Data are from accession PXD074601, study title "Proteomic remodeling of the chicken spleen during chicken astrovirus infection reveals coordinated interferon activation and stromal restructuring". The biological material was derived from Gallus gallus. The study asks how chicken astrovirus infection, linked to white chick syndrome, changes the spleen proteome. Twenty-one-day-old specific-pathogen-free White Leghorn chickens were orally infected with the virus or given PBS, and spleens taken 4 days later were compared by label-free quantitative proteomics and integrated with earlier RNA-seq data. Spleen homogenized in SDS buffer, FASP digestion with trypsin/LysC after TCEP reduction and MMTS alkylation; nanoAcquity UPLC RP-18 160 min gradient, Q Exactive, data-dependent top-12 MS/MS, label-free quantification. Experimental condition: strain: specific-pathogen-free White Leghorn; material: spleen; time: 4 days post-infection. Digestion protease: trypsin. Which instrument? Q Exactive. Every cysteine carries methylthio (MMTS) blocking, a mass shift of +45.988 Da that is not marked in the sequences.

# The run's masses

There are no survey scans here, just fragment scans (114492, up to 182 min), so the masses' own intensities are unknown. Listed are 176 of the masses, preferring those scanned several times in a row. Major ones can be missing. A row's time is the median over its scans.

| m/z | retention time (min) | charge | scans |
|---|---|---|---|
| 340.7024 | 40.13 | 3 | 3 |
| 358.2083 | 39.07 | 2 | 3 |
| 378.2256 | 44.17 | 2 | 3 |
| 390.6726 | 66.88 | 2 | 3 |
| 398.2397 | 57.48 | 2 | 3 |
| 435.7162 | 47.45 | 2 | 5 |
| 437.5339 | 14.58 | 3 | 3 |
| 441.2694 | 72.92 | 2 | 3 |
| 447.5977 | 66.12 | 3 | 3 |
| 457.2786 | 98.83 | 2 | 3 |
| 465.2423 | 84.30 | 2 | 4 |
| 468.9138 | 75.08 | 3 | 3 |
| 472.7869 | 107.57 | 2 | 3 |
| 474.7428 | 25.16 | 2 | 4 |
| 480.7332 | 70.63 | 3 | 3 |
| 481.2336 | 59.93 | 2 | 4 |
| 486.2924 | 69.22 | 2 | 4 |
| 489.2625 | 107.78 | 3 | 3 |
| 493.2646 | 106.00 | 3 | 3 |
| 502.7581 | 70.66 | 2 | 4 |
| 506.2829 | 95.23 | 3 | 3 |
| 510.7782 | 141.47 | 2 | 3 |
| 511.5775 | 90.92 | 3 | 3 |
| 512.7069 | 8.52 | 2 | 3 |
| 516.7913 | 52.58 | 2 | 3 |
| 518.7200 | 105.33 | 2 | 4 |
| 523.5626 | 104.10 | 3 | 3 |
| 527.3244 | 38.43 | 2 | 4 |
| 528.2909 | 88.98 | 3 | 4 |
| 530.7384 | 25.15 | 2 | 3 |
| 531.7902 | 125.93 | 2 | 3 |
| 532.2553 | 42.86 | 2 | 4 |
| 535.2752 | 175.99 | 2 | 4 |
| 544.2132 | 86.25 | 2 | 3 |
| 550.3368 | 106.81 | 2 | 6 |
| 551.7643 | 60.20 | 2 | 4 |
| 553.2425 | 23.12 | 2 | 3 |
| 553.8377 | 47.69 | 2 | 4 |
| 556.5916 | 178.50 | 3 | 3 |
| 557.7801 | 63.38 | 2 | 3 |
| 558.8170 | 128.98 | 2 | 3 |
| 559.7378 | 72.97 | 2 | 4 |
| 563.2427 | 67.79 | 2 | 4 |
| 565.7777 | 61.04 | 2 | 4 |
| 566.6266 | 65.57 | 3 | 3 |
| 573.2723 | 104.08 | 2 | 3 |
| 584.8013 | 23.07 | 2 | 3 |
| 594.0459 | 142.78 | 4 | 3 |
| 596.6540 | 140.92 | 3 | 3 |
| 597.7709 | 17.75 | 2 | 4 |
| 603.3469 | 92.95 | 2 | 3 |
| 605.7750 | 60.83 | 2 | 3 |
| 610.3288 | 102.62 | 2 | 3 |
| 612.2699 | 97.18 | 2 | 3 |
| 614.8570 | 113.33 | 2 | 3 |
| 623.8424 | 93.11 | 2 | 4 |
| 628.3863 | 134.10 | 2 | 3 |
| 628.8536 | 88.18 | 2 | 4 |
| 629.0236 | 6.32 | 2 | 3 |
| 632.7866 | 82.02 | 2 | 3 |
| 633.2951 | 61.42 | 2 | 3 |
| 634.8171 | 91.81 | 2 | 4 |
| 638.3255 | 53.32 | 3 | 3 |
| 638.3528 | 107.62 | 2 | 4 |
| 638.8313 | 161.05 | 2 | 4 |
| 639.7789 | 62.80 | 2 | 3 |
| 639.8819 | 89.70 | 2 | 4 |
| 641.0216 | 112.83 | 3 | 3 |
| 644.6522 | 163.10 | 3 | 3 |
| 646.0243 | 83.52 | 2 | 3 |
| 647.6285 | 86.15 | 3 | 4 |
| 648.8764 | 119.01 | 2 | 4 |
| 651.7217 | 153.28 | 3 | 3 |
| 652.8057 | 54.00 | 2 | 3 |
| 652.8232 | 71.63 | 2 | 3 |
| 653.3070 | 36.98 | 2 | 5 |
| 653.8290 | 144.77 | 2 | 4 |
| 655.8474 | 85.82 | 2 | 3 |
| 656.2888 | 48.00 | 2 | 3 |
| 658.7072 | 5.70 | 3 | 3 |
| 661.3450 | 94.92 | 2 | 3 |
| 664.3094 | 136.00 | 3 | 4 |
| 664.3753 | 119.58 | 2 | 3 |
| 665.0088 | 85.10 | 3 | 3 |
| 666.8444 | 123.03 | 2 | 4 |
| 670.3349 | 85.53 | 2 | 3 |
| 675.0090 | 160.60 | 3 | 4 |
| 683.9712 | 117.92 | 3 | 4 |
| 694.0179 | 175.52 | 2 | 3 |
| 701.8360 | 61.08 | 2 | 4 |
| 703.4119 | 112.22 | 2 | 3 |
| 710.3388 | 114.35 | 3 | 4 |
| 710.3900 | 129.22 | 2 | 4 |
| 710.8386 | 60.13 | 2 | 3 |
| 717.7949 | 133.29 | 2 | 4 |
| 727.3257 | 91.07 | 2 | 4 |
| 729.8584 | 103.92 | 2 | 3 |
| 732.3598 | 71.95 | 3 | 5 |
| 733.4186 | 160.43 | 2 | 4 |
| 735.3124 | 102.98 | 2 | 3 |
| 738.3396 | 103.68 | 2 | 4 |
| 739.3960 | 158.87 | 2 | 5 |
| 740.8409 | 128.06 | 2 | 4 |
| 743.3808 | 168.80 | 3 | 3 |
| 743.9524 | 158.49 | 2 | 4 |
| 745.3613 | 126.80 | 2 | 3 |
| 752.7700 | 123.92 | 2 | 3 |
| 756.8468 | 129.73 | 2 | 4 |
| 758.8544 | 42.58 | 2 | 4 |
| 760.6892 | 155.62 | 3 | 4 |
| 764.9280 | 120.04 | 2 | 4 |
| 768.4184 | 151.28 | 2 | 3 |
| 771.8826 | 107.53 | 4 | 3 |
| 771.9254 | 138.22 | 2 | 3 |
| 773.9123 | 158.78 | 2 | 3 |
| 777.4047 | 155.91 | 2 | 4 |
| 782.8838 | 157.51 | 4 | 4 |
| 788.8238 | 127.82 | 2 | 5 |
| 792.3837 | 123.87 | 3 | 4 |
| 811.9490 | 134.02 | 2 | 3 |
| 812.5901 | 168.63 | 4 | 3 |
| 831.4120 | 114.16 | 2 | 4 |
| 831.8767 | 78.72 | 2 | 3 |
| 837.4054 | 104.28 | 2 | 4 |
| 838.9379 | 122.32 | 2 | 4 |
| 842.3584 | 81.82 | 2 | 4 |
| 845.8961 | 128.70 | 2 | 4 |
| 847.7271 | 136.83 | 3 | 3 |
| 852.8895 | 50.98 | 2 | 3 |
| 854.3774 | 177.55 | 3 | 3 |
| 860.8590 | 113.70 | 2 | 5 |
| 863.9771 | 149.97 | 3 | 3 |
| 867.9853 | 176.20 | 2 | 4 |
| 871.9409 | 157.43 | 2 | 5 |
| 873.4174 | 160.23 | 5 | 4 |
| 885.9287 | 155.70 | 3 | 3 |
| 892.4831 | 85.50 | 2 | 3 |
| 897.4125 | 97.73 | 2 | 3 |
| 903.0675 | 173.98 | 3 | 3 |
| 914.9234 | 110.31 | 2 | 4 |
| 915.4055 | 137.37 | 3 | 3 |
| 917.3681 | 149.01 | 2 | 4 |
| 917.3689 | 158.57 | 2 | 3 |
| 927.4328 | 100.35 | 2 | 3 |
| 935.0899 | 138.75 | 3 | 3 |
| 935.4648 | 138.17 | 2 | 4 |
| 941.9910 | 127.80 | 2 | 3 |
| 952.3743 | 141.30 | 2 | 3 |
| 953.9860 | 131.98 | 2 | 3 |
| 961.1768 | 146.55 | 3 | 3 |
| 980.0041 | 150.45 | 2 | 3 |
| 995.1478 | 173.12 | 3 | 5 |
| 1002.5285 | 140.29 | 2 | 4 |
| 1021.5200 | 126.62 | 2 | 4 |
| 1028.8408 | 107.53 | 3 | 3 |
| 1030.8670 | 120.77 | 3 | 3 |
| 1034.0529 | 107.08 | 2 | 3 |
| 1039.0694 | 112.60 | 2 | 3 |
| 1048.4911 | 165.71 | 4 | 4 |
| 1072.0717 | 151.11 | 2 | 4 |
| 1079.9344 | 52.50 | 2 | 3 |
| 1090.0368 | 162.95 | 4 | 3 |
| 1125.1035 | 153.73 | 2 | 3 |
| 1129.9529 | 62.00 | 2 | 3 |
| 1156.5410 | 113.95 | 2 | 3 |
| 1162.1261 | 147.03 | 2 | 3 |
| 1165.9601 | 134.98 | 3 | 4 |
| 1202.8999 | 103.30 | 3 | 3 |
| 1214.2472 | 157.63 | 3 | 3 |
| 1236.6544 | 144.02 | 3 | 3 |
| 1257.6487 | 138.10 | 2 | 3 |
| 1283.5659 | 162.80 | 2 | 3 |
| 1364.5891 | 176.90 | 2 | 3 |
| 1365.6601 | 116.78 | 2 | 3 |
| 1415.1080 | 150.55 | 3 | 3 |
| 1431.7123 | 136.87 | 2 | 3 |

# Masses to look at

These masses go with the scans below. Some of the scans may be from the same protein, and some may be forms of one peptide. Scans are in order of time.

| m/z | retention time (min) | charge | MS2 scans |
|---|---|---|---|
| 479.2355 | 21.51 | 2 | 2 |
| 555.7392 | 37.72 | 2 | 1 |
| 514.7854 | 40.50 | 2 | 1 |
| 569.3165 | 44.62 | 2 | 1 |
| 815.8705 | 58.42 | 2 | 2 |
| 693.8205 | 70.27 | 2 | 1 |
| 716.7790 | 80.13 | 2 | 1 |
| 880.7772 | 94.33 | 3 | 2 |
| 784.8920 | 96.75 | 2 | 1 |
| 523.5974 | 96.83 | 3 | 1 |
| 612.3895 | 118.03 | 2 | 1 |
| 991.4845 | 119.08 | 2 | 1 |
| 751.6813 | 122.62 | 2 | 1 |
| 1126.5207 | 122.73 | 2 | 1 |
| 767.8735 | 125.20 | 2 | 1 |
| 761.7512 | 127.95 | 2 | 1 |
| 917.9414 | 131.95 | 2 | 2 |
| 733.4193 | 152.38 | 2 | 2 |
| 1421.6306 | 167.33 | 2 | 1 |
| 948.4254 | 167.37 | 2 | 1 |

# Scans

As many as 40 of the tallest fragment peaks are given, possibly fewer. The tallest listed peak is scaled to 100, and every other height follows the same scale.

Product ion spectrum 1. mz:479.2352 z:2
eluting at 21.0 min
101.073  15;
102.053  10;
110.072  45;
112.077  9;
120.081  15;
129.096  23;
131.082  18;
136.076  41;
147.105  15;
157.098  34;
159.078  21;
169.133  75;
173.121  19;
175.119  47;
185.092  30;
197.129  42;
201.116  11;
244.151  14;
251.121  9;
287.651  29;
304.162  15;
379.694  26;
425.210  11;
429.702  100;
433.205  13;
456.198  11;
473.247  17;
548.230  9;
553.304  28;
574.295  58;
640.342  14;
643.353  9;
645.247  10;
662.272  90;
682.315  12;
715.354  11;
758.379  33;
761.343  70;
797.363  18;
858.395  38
Peak identities: 175.12 = y1 +R, 304.16 = y2 +E, 433.21 = y3 +E, 548.23 = y4 +D, 662.27 = y5 +N, 761.34 = y6 +V, 858.40 = y7 +P, 429.70 = y7++, 197.13 = b2 +VP, 645.25 = y5-NH3, 169.13 = a2
Call: VPVNDEER (prob. 0.99)

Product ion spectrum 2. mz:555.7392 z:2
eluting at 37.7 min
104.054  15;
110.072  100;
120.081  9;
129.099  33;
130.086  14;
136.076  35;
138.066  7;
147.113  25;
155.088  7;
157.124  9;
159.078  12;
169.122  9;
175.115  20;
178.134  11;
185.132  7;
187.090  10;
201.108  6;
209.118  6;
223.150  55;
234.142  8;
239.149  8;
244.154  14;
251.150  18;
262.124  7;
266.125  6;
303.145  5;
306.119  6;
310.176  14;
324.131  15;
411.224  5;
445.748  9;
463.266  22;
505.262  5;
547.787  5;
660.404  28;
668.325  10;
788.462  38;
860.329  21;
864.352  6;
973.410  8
Peak identities: 147.11 = y1 +K, 310.18 = y2 +Y, 411.22 = y3 +T, 860.33 = y8, 973.41 = y9 +I, 251.15 = b2 +HI, 130.09 = y1-NH3, 110.07 = Imm-H, 136.08 = Imm-Y
Call: HIGGCDATYK (prob. 0.99)

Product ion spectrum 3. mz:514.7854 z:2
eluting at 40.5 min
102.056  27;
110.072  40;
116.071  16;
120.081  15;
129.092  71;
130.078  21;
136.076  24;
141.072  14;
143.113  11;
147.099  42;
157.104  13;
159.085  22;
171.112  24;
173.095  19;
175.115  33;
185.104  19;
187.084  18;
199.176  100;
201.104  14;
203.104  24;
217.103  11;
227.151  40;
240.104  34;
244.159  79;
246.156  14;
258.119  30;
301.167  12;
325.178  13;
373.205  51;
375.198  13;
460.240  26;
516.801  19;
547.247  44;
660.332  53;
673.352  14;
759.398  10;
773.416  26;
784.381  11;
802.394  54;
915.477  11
Peak identities: 373.21 = y3 +PEK, 460.24 = y4 +S, 673.35 = y6 +NV, 802.39 = y7 +E, 915.48 = y8 +I, 784.38 = y7-H2O, 102.06 = Imm-E
Call: LIENVSPEK (prob. 0.90)

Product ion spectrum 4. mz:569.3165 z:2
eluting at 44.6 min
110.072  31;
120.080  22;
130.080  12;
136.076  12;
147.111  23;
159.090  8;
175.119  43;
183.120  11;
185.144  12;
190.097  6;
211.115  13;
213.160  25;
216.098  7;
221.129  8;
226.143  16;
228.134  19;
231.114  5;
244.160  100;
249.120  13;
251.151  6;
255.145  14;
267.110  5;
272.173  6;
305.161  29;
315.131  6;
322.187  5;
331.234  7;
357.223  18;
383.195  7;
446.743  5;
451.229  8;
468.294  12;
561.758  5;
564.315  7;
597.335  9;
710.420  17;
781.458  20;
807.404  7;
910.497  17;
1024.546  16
Peak identities: 147.11 = y1 +K, 331.23 = y3 +IA, 468.29 = y4 +H, 597.34 = y5 +E, 710.42 = y6 +L, 781.46 = y7 +A, 910.50 = y8 +E, 1024.55 = y9 +N, 228.13 = b2 +IN, 807.40 = b7, 315.13 = int(NEA), 322.19 = int(HIA), 451.23 = int(ALEH), 110.07 = Imm-H
Call: INEALEHIAK (prob. 0.99)

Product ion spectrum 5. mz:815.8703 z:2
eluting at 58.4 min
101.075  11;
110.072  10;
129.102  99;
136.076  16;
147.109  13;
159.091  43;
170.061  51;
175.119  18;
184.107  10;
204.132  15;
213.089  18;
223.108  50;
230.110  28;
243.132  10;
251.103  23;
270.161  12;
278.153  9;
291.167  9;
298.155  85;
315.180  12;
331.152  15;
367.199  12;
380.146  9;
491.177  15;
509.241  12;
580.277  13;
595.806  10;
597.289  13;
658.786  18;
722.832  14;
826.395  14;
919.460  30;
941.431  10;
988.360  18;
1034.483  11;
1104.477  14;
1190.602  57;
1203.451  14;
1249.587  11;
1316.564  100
Peak identities: 204.13 = y2 +GK, 367.20 = y3 +Y, 597.29 = y5 +TE, 826.40 = y8 +SAA, 941.43 = y9 +D, 1104.48 = y10 +Y, 1316.56 = y12 +PD, 658.79 = y12++, 722.83 = y13++ +K, 315.18 = b2 +WK, 129.10 = y1-H2O, 298.16 = b2-NH3, 491.18 = int(PDYD), 136.08 = Imm-Y, 159.09 = Imm-W
Call: WKPDYDSAATEYGK (prob. 0.99)

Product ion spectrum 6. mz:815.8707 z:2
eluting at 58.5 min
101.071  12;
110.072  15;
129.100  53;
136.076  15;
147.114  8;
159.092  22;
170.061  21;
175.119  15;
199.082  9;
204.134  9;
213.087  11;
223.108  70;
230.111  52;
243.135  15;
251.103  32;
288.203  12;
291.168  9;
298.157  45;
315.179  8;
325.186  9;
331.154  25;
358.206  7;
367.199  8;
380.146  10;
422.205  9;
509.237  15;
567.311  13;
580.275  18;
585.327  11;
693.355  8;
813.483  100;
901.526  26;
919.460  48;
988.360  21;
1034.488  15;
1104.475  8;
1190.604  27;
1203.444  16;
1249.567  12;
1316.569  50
The same precursor as scan 5 and at about the same time. Recurring here: scan 5's b2, y2, y3, y10 and y12.
Peak identities: 147.11 = y1 +K, 204.13 = y2 +G, 367.20 = y3 +Y, 1104.48 = y10, 1316.57 = y12 +PD, 315.18 = b2 +WK, 298.16 = b2-NH3, 136.08 = Imm-Y, 159.09 = Imm-W
Call: WKPDYDSAATEYGK (prob. 0.90)

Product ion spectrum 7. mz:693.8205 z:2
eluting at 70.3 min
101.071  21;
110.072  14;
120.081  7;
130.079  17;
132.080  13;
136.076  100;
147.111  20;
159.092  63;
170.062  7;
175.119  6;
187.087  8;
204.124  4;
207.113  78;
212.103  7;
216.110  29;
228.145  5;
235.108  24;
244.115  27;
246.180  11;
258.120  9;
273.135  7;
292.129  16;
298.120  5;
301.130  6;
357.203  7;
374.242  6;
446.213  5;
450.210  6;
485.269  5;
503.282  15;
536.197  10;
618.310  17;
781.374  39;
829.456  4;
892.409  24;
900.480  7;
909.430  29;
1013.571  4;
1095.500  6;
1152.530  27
Peak identities: 147.11 = y1 +K, 246.18 = y2 +V, 374.24 = y3 +Q, 503.28 = y4 +E, 618.31 = y5 +D, 781.37 = y6 +Y, 909.43 = y7 +Q, 1095.50 = y8 +W, 1152.53 = y9 +G, 235.11 = b2 +AY, 292.13 = b3 +G, 485.27 = y4-H2O, 892.41 = y7-NH3, 446.21 = y7-H2O++, 207.11 = a2, 536.20 = int(QYDE), 101.07 = Imm-Q, 136.08 = Imm-Y, 159.09 = Imm-W
Call: AYGWQYDEQVK (prob. 0.99)

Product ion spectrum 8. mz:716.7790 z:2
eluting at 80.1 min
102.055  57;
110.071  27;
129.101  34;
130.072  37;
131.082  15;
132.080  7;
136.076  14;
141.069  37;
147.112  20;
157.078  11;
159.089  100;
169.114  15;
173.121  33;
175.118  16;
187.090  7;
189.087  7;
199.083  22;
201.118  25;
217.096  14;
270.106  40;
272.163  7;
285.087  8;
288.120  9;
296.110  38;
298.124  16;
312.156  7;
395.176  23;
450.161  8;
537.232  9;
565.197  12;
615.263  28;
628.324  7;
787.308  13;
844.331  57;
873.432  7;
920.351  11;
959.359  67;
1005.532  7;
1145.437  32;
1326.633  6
Peak identities: 147.11 = y1 +K, 296.11 = y2 +C, 395.18 = y3 +V, 615.26 = y5 +GY, 787.31 = y7 +GD, 844.33 = y8 +G, 959.36 = y9 +D, 1145.44 = y10 +W, 288.12 = b3 +ASE, 129.10 = y1-H2O, 270.11 = b3-H2O, 131.08 = a2, 102.06 = Imm-E, 136.08 = Imm-Y, 159.09 = Imm-W
Call: ASEWDGGDGYVCK (prob. 0.99)

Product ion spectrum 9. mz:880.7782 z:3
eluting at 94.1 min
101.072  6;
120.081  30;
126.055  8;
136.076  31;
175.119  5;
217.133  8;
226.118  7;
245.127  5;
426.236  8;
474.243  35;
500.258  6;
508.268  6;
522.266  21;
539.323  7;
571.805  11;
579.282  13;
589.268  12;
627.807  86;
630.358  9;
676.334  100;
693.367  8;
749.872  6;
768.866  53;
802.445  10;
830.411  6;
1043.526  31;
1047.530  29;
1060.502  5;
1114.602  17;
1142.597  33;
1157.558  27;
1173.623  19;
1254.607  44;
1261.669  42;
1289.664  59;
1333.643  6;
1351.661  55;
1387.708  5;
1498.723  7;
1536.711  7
Peak identities: 175.12 = y1 +R, 474.24 = y4 +GNQ, 589.27 = y5 +N[Deamidated], 830.41 = y7 +QL, 1060.50 = y9 +TE, 1157.56 = y10 +P, 579.28 = y10++, 1254.61 = y11 +P, 627.81 = y11++, 1351.66 = y12 +P, 676.33 = y12++, 1498.72 = y13 +F, 749.87 = y13++, 500.26 = b5, 1043.53 = b10, 522.27 = b10++, 1142.60 = b11 +V, 571.81 = b11++, 1289.66 = b12 +F, 1333.64 = y12-H2O, 245.13 = a3, 1114.60 = a11, 1261.67 = a12, 101.07 = Imm-Q, 120.08 = Imm-F, 136.08 = Imm-Y
Call: ASNARPPSVYVFPPPTEQLN[Deamidated]GNQR (prob. 0.90)

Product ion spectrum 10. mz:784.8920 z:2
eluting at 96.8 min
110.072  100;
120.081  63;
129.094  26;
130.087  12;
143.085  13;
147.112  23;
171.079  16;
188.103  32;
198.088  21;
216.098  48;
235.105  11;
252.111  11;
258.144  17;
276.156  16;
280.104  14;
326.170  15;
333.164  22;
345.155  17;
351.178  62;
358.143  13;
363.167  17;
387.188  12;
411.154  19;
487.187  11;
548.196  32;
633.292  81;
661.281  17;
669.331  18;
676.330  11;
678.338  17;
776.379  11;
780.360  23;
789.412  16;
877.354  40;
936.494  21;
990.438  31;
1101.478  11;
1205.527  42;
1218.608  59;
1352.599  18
Peak identities: 147.11 = y1 +K, 276.16 = y2 +E, 633.29 = y5 +PME, 780.36 = y6 +F, 1218.61 = y10, 678.34 = y11++ +H, 351.18 = b3 +VNH, 936.49 = b8, 130.09 = y1-NH3, 258.14 = y2-H2O, 387.19 = y3-H2O, 669.33 = y11-H2O++, 333.16 = b3-H2O, 776.38 = precursor-NH3++, 252.11 = int(NH), 326.17 = int(PDL), 358.14 = int(PME), 487.19 = int(PMEE), 110.07 = Imm-H, 120.08 = Imm-F
Call: VNHPDLLFPMEEK (prob. 0.99)
Likely interfering peptide: NTFSQLSELHCDK/2 at m/z 784.35, with 216.10 = b2, 363.17 = b3, 548.20 = y4, 661.28 = y5, 877.35 = y7, 990.44 = y8, 1205.53 = y10, 1352.60 = y11

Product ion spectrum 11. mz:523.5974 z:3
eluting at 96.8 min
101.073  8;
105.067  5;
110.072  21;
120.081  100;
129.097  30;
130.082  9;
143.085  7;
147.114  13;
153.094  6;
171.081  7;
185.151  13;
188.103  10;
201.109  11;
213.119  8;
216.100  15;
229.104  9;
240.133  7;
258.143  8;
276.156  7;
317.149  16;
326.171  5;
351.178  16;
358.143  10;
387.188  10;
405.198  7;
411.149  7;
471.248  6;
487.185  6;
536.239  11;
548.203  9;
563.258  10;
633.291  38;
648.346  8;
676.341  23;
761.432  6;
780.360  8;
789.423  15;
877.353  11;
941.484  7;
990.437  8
Same neutral mass as scan 10, in a different charge state and at about the same time. The peaks in common include that scan's b3, y1, y2, y5 and y6.
Peak identities: 147.11 = y1 +K, 276.16 = y2 +E, 405.20 = y3 +E, 536.24 = y4 +M, 633.29 = y5 +P, 317.15 = y5++, 780.36 = y6 +F, 351.18 = b3 +VNH, 563.26 = b5 +PD, 676.34 = b6 +L, 789.42 = b7 +L, 258.14 = y2-H2O, 387.19 = y3-H2O, 648.35 = a6, 761.43 = a7, 326.17 = int(PDL), 358.14 = int(PME), 487.19 = int(PMEE), 110.07 = Imm-H, 120.08 = Imm-F
Call: VNHPDLLFPMEEK (prob. 0.99)

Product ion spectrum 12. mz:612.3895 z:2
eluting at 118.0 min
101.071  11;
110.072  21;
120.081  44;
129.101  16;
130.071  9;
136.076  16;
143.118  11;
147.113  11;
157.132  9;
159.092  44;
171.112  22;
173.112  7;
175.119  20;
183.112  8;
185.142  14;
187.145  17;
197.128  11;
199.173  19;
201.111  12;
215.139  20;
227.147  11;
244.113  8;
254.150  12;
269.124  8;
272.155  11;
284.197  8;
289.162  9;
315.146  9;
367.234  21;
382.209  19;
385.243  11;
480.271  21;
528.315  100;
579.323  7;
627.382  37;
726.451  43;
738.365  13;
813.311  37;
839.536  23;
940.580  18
Peak identities: 147.11 = y1 +K, 528.32 = y6, 627.38 = y7 +V, 726.45 = y8 +V, 839.54 = y9 +L, 940.58 = y10 +T, 171.11 = b2 +LG, 284.20 = b3 +L, 385.24 = b4 +T, 129.10 = y1-H2O, 367.23 = b4-H2O, 143.12 = a2, 254.15 = int(VPG), 269.12 = int(PGGG), 382.21 = int(PGGGI)
Call: LGLTLVVPGGGIK (prob. 0.99)

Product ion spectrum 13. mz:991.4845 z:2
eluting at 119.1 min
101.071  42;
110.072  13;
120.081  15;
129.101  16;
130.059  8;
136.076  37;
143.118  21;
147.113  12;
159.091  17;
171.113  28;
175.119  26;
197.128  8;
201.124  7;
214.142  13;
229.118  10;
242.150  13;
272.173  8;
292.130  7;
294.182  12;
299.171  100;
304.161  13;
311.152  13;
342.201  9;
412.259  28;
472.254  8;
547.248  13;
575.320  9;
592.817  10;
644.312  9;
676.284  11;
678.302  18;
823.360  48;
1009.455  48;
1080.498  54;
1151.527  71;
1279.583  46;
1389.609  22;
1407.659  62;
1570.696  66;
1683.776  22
Peak identities: 175.12 = y1 +R, 304.16 = y2 +E, 547.25 = y4 +NE, 676.28 = y5 +E, 823.36 = y6 +F, 1009.46 = y8 +SV, 1080.50 = y9 +A, 1151.53 = y10 +A, 1279.58 = y11 +Q, 1407.66 = y12 +Q, 1570.70 = y13 +Y, 1683.78 = y14 +L, 171.11 = b2 +AV, 299.17 = b3 +Q, 412.26 = b4 +L, 575.32 = b5 +Y, 143.12 = a2, 242.15 = int(QL), 292.13 = int(YQ), 101.07 = Imm-Q, 120.08 = Imm-F, 136.08 = Imm-Y
Call: AVQLYQQAASVFENEER (prob. 0.99)

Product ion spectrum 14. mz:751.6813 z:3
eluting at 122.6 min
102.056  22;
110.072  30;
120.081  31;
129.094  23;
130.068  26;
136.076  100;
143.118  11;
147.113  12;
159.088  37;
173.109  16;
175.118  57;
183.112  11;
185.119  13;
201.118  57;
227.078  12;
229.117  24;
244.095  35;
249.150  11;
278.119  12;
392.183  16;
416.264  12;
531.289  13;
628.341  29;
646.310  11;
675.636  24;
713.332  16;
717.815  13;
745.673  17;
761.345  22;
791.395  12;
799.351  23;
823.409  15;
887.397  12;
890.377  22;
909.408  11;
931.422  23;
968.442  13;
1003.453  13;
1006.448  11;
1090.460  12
Peak identities: 175.12 = y1 +R, 416.26 = y3 +IQ, 531.29 = y4 +D, 646.31 = y5 +D, 761.35 = y6 +D, 890.38 = y7 +E, 1090.46 = y9 +AE, 823.41 = b7, 799.35 = y13-H2O++, 745.67 = precursor-NH3+++, 102.06 = Imm-E, 110.07 = Imm-H
Call: ASDLLHWPLEAEEDDDIQR picked at isotope +1 (prob. 0.90)

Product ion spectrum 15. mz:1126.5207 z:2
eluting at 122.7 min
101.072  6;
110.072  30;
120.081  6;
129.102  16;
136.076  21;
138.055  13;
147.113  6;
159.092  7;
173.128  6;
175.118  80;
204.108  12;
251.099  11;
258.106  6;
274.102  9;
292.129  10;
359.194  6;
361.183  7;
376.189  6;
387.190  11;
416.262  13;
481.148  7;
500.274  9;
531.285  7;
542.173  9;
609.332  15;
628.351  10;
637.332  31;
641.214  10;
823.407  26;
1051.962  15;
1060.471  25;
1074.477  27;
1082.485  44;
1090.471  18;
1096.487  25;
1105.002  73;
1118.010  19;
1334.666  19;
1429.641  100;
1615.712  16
Peak identities: 175.12 = y1 +R, 416.26 = y3 +IQ, 531.29 = y4 +D, 1090.47 = y9, 1429.64 = y12 +PLE, 1615.71 = y13 +W, 274.10 = b3 +ASD, 387.19 = b4 +L, 500.27 = b5 +L, 637.33 = b6 +H, 823.41 = b7 +W, 1082.49 = y18-NH3++, 359.19 = a4, 609.33 = a6, 1118.01 = precursor-NH3++, 101.07 = Imm-Q, 110.07 = Imm-H, 159.09 = Imm-W
Call: ASDLLHWPLEAEEDDDIQR (prob. 0.90)

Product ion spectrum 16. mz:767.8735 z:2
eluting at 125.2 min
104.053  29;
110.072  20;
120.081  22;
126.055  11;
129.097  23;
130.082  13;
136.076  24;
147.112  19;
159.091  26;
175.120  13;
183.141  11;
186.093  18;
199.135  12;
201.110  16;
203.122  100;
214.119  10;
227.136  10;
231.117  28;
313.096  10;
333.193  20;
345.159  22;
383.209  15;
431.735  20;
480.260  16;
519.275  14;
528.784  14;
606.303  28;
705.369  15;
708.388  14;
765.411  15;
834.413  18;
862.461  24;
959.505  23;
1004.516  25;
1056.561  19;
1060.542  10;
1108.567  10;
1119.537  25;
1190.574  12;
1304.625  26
Peak identities: 147.11 = y1 +K, 333.19 = y2 +W, 519.28 = y3 +W, 606.30 = y4 +S, 705.37 = y5 +V, 834.41 = y6 +E, 1004.52 = y8 +GL, 1119.54 = y9 +D, 1190.57 = y10 +A, 1304.63 = y11 +N, 231.12 = b2 +MV, 345.16 = b3 +N, 203.12 = a2, 214.12 = int(VN), 104.05 = Imm-M, 159.09 = Imm-W
Call: MVNADGLEVSWWK (prob. 0.99)

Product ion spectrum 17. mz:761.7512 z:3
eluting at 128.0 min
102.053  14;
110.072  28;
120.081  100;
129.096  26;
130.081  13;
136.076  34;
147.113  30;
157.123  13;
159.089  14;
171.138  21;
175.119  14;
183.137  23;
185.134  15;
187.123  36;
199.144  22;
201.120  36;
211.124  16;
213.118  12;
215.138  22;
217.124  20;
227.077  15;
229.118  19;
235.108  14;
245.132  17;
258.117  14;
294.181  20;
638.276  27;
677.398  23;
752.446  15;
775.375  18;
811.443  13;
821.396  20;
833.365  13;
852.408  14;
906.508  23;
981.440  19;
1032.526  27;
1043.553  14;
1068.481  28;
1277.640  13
Peak identities: 147.11 = y1 +K, 677.40 = y7, 199.14 = b2 +VV, 752.45 = b7, 906.51 = b9 +GP, 102.05 = Imm-E, 110.07 = Imm-H, 120.08 = Imm-F
Call: VVGFHVLGPNAGEVTQGFAAAIK picked at isotope +1 (prob. 0.75)

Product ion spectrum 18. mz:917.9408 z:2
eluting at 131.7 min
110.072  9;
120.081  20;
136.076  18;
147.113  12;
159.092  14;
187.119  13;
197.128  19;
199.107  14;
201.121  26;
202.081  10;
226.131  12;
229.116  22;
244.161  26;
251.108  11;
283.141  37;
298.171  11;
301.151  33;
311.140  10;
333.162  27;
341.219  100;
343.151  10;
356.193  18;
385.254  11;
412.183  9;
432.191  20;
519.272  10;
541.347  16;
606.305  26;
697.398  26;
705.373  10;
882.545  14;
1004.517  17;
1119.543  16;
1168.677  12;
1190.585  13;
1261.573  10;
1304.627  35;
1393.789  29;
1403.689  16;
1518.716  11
Compared with scan 16, the neutral mass is about 300.13 Da heavier. The peaks in common include scan 16's y1, y3, y4, y5, y8, y9, y10 and y11.
Peak identities: 147.11 = y1 +K, 519.27 = y3 +WW, 606.31 = y4 +S, 705.37 = y5 +V, 1004.52 = y8 +GLE, 1119.54 = y9 +D, 1190.59 = y10 +A, 1304.63 = y11 +N, 1403.69 = y12 +V, 301.15 = b3 +VSN, 432.19 = b4 +M, 283.14 = b3-H2O, 159.09 = Imm-W
Call: VSNMVNADGLEVSWWK (prob. 0.99)

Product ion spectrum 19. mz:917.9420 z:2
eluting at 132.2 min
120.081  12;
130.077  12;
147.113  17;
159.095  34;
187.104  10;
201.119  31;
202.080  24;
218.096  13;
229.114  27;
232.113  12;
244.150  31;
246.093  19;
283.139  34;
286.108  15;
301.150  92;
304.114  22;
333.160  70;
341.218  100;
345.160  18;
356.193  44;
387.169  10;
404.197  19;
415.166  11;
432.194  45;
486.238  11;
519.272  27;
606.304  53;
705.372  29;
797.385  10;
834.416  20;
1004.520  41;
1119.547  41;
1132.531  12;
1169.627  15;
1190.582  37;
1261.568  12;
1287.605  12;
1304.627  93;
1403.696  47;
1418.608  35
The same precursor as scan 18 and at about the same time. Recurring here: scan 18's y3, y4, y5, y8, y9, y10, y11 and y12.
Peak identities: 147.11 = y1 +K, 519.27 = y3 +WW, 606.30 = y4 +S, 705.37 = y5 +V, 834.42 = y6 +E, 1004.52 = y8 +GL, 1119.55 = y9 +D, 1190.58 = y10 +A, 1304.63 = y11 +N, 1403.70 = y12 +V, 301.15 = b3 +VSN, 432.19 = b4 +M, 1287.61 = y11-NH3, 283.14 = b3-H2O, 415.17 = b4-NH3, 404.20 = a4, 218.10 = int(NM-CO), 246.09 = int(NM), 345.16 = int(NMV)
Call: VSNMVNADGLEVSWWK (prob. 0.99)

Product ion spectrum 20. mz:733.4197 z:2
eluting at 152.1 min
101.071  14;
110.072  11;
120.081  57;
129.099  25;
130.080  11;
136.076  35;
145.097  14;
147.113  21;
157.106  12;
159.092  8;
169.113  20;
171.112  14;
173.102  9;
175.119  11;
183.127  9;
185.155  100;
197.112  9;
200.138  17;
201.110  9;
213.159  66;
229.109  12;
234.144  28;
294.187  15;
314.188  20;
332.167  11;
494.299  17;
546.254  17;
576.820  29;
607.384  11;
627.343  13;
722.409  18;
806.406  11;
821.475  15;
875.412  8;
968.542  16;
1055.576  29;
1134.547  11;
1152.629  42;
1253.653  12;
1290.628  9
Peak identities: 147.11 = y1 +K, 234.14 = y2 +S, 494.30 = y4 +FI, 607.38 = y5 +I, 722.41 = y6 +D, 821.48 = y7 +V, 968.54 = y8 +F, 1055.58 = y9 +S, 1152.63 = y10 +P, 576.82 = y10++, 1253.65 = y11 +T, 627.34 = y11++, 213.16 = b2 +VI, 546.25 = int(PSFVD), 120.08 = Imm-F
Call: VITPSFVDIFISK (prob. 0.99)

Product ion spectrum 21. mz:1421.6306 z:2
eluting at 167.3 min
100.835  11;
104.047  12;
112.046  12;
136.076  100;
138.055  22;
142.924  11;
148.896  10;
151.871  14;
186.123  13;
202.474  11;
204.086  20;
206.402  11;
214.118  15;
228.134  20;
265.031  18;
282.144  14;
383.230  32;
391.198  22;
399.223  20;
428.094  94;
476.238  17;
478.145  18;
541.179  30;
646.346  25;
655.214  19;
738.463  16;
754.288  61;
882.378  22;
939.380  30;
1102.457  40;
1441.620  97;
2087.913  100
Peak identities: 476.24 = y4, 646.35 = y6 +GL, 882.38 = y8 +SC, 939.38 = y9 +G, 1102.46 = y10 +Y, 1441.62 = y13 +PLE, 265.03 = b2 +CD, 428.09 = b3 +Y, 541.18 = b4 +I, 655.21 = b5 +N, 754.29 = b6 +V, 186.12 = int(NV-CO), 214.12 = int(NV), 228.13 = int(IN), 391.20 = int(YIN), 399.22 = int(VPTT), 136.08 = Imm-Y
Call: CDYINVPTTVFTPLEYGSCGLAEEK picked at isotope +1 (prob. 0.90)

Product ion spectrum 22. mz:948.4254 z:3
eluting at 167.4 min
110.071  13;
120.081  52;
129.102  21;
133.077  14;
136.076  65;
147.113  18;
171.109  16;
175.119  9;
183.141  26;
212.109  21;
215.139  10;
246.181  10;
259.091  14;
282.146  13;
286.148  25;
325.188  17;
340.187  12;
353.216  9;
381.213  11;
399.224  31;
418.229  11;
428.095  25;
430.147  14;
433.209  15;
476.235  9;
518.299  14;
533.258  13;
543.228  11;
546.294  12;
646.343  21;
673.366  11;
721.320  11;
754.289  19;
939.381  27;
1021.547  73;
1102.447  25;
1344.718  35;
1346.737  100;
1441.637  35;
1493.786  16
Peak identities: 147.11 = y1 +K, 476.24 = y4 +AEE, 646.34 = y6 +GL, 1102.45 = y10, 1441.64 = y13 +PLE, 721.32 = y13++, 428.10 = b3 +CDY, 754.29 = b6 +INV, 129.10 = y1-H2O, 340.19 = int(PLE), 399.22 = int(VPTT), 546.29 = int(PTTVF), 120.08 = Imm-F, 136.08 = Imm-Y
Call: CDYINVPTTVFTPLEYGSCGLAEEK picked at isotope +2 (prob. 0.90)

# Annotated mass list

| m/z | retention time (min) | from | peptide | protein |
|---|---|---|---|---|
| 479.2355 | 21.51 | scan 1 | VPVNDEER | TXNRD3 |
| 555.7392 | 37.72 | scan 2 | HIGGCDATYK | TXNRD3 |
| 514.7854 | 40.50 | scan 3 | LIENVSPEK | NAPG |
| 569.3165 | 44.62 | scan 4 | INEALEHIAK | NAPG |
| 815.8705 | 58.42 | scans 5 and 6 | WKPDYDSAATEYGK | NAPG |
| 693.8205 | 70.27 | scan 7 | AYGWQYDEQVK | TXNRD3 |
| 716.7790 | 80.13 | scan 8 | ASEWDGGDGYVCK | Ig-like domain-containing protein (A0A8V0XEJ0) |
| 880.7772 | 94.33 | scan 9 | ASNARPPSVYVFPPPTEQLN[Deamidated]GNQR | Ig-like domain-containing protein (A0A8V0XEJ0) |
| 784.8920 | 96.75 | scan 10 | VNHPDLLFPMEEK | Ig-like domain-containing protein (A0A8V0XEJ0) |
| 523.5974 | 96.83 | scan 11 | VNHPDLLFPMEEK | Ig-like domain-containing protein (A0A8V0XEJ0) |
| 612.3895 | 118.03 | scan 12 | LGLTLVVPGGGIK | NAPG |
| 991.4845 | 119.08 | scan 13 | AVQLYQQAASVFENEER | NAPG |
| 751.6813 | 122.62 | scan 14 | ASDLLHWPLEAEEDDDIQR picked at isotope +1 | Ig-like domain-containing protein (A0A8V0XEJ0) |
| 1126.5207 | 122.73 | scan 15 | ASDLLHWPLEAEEDDDIQR | Ig-like domain-containing protein (A0A8V0XEJ0) |
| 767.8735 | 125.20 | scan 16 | MVNADGLEVSWWK | Ig-like domain-containing protein (A0A8V0XEJ0) |
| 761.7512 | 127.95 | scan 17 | VVGFHVLGPNAGEVTQGFAAAIK picked at isotope +1 (uncertain) | TXNRD3, if the peptide is right |
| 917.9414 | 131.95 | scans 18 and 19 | VSNMVNADGLEVSWWK | Ig-like domain-containing protein (A0A8V0XEJ0) |
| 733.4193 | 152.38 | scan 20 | VITPSFVDIFISK | Ig-like domain-containing protein (A0A8V0XEJ0) |
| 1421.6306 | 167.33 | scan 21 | CDYINVPTTVFTPLEYGSCGLAEEK picked at isotope +1 | TXNRD3 |
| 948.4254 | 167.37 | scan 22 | CDYINVPTTVFTPLEYGSCGLAEEK picked at isotope +2 | TXNRD3 |

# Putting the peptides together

- Scans 1, 2, 7, 21 and 22: 4 peptides of thioredoxin-disulfide reductase (NADPH) (TXNRD3, A0A8V0ZNY0). These scans cover residues 147-156, 250-260, 481-488 and 530-554 of its 654 residues. Scan 17 may belong here too.
- Scans 3, 4, 5, 6, 12 and 13: 5 peptides of Gamma-soluble NSF attachment protein (NAPG, E1BWS2). These scans cover residues 6-15, 27-40, 124-149 and 269-281 of its 314 residues.
- Scans 8, 9, 10, 11, 14, 15, 16, 18, 19 and 20: 7 peptides of Ig-like domain-containing protein (A0A8V0XEJ0). These scans cover residues 287-299, 307-322, 353-378, 384-407 and 493-511 of its 569 residues.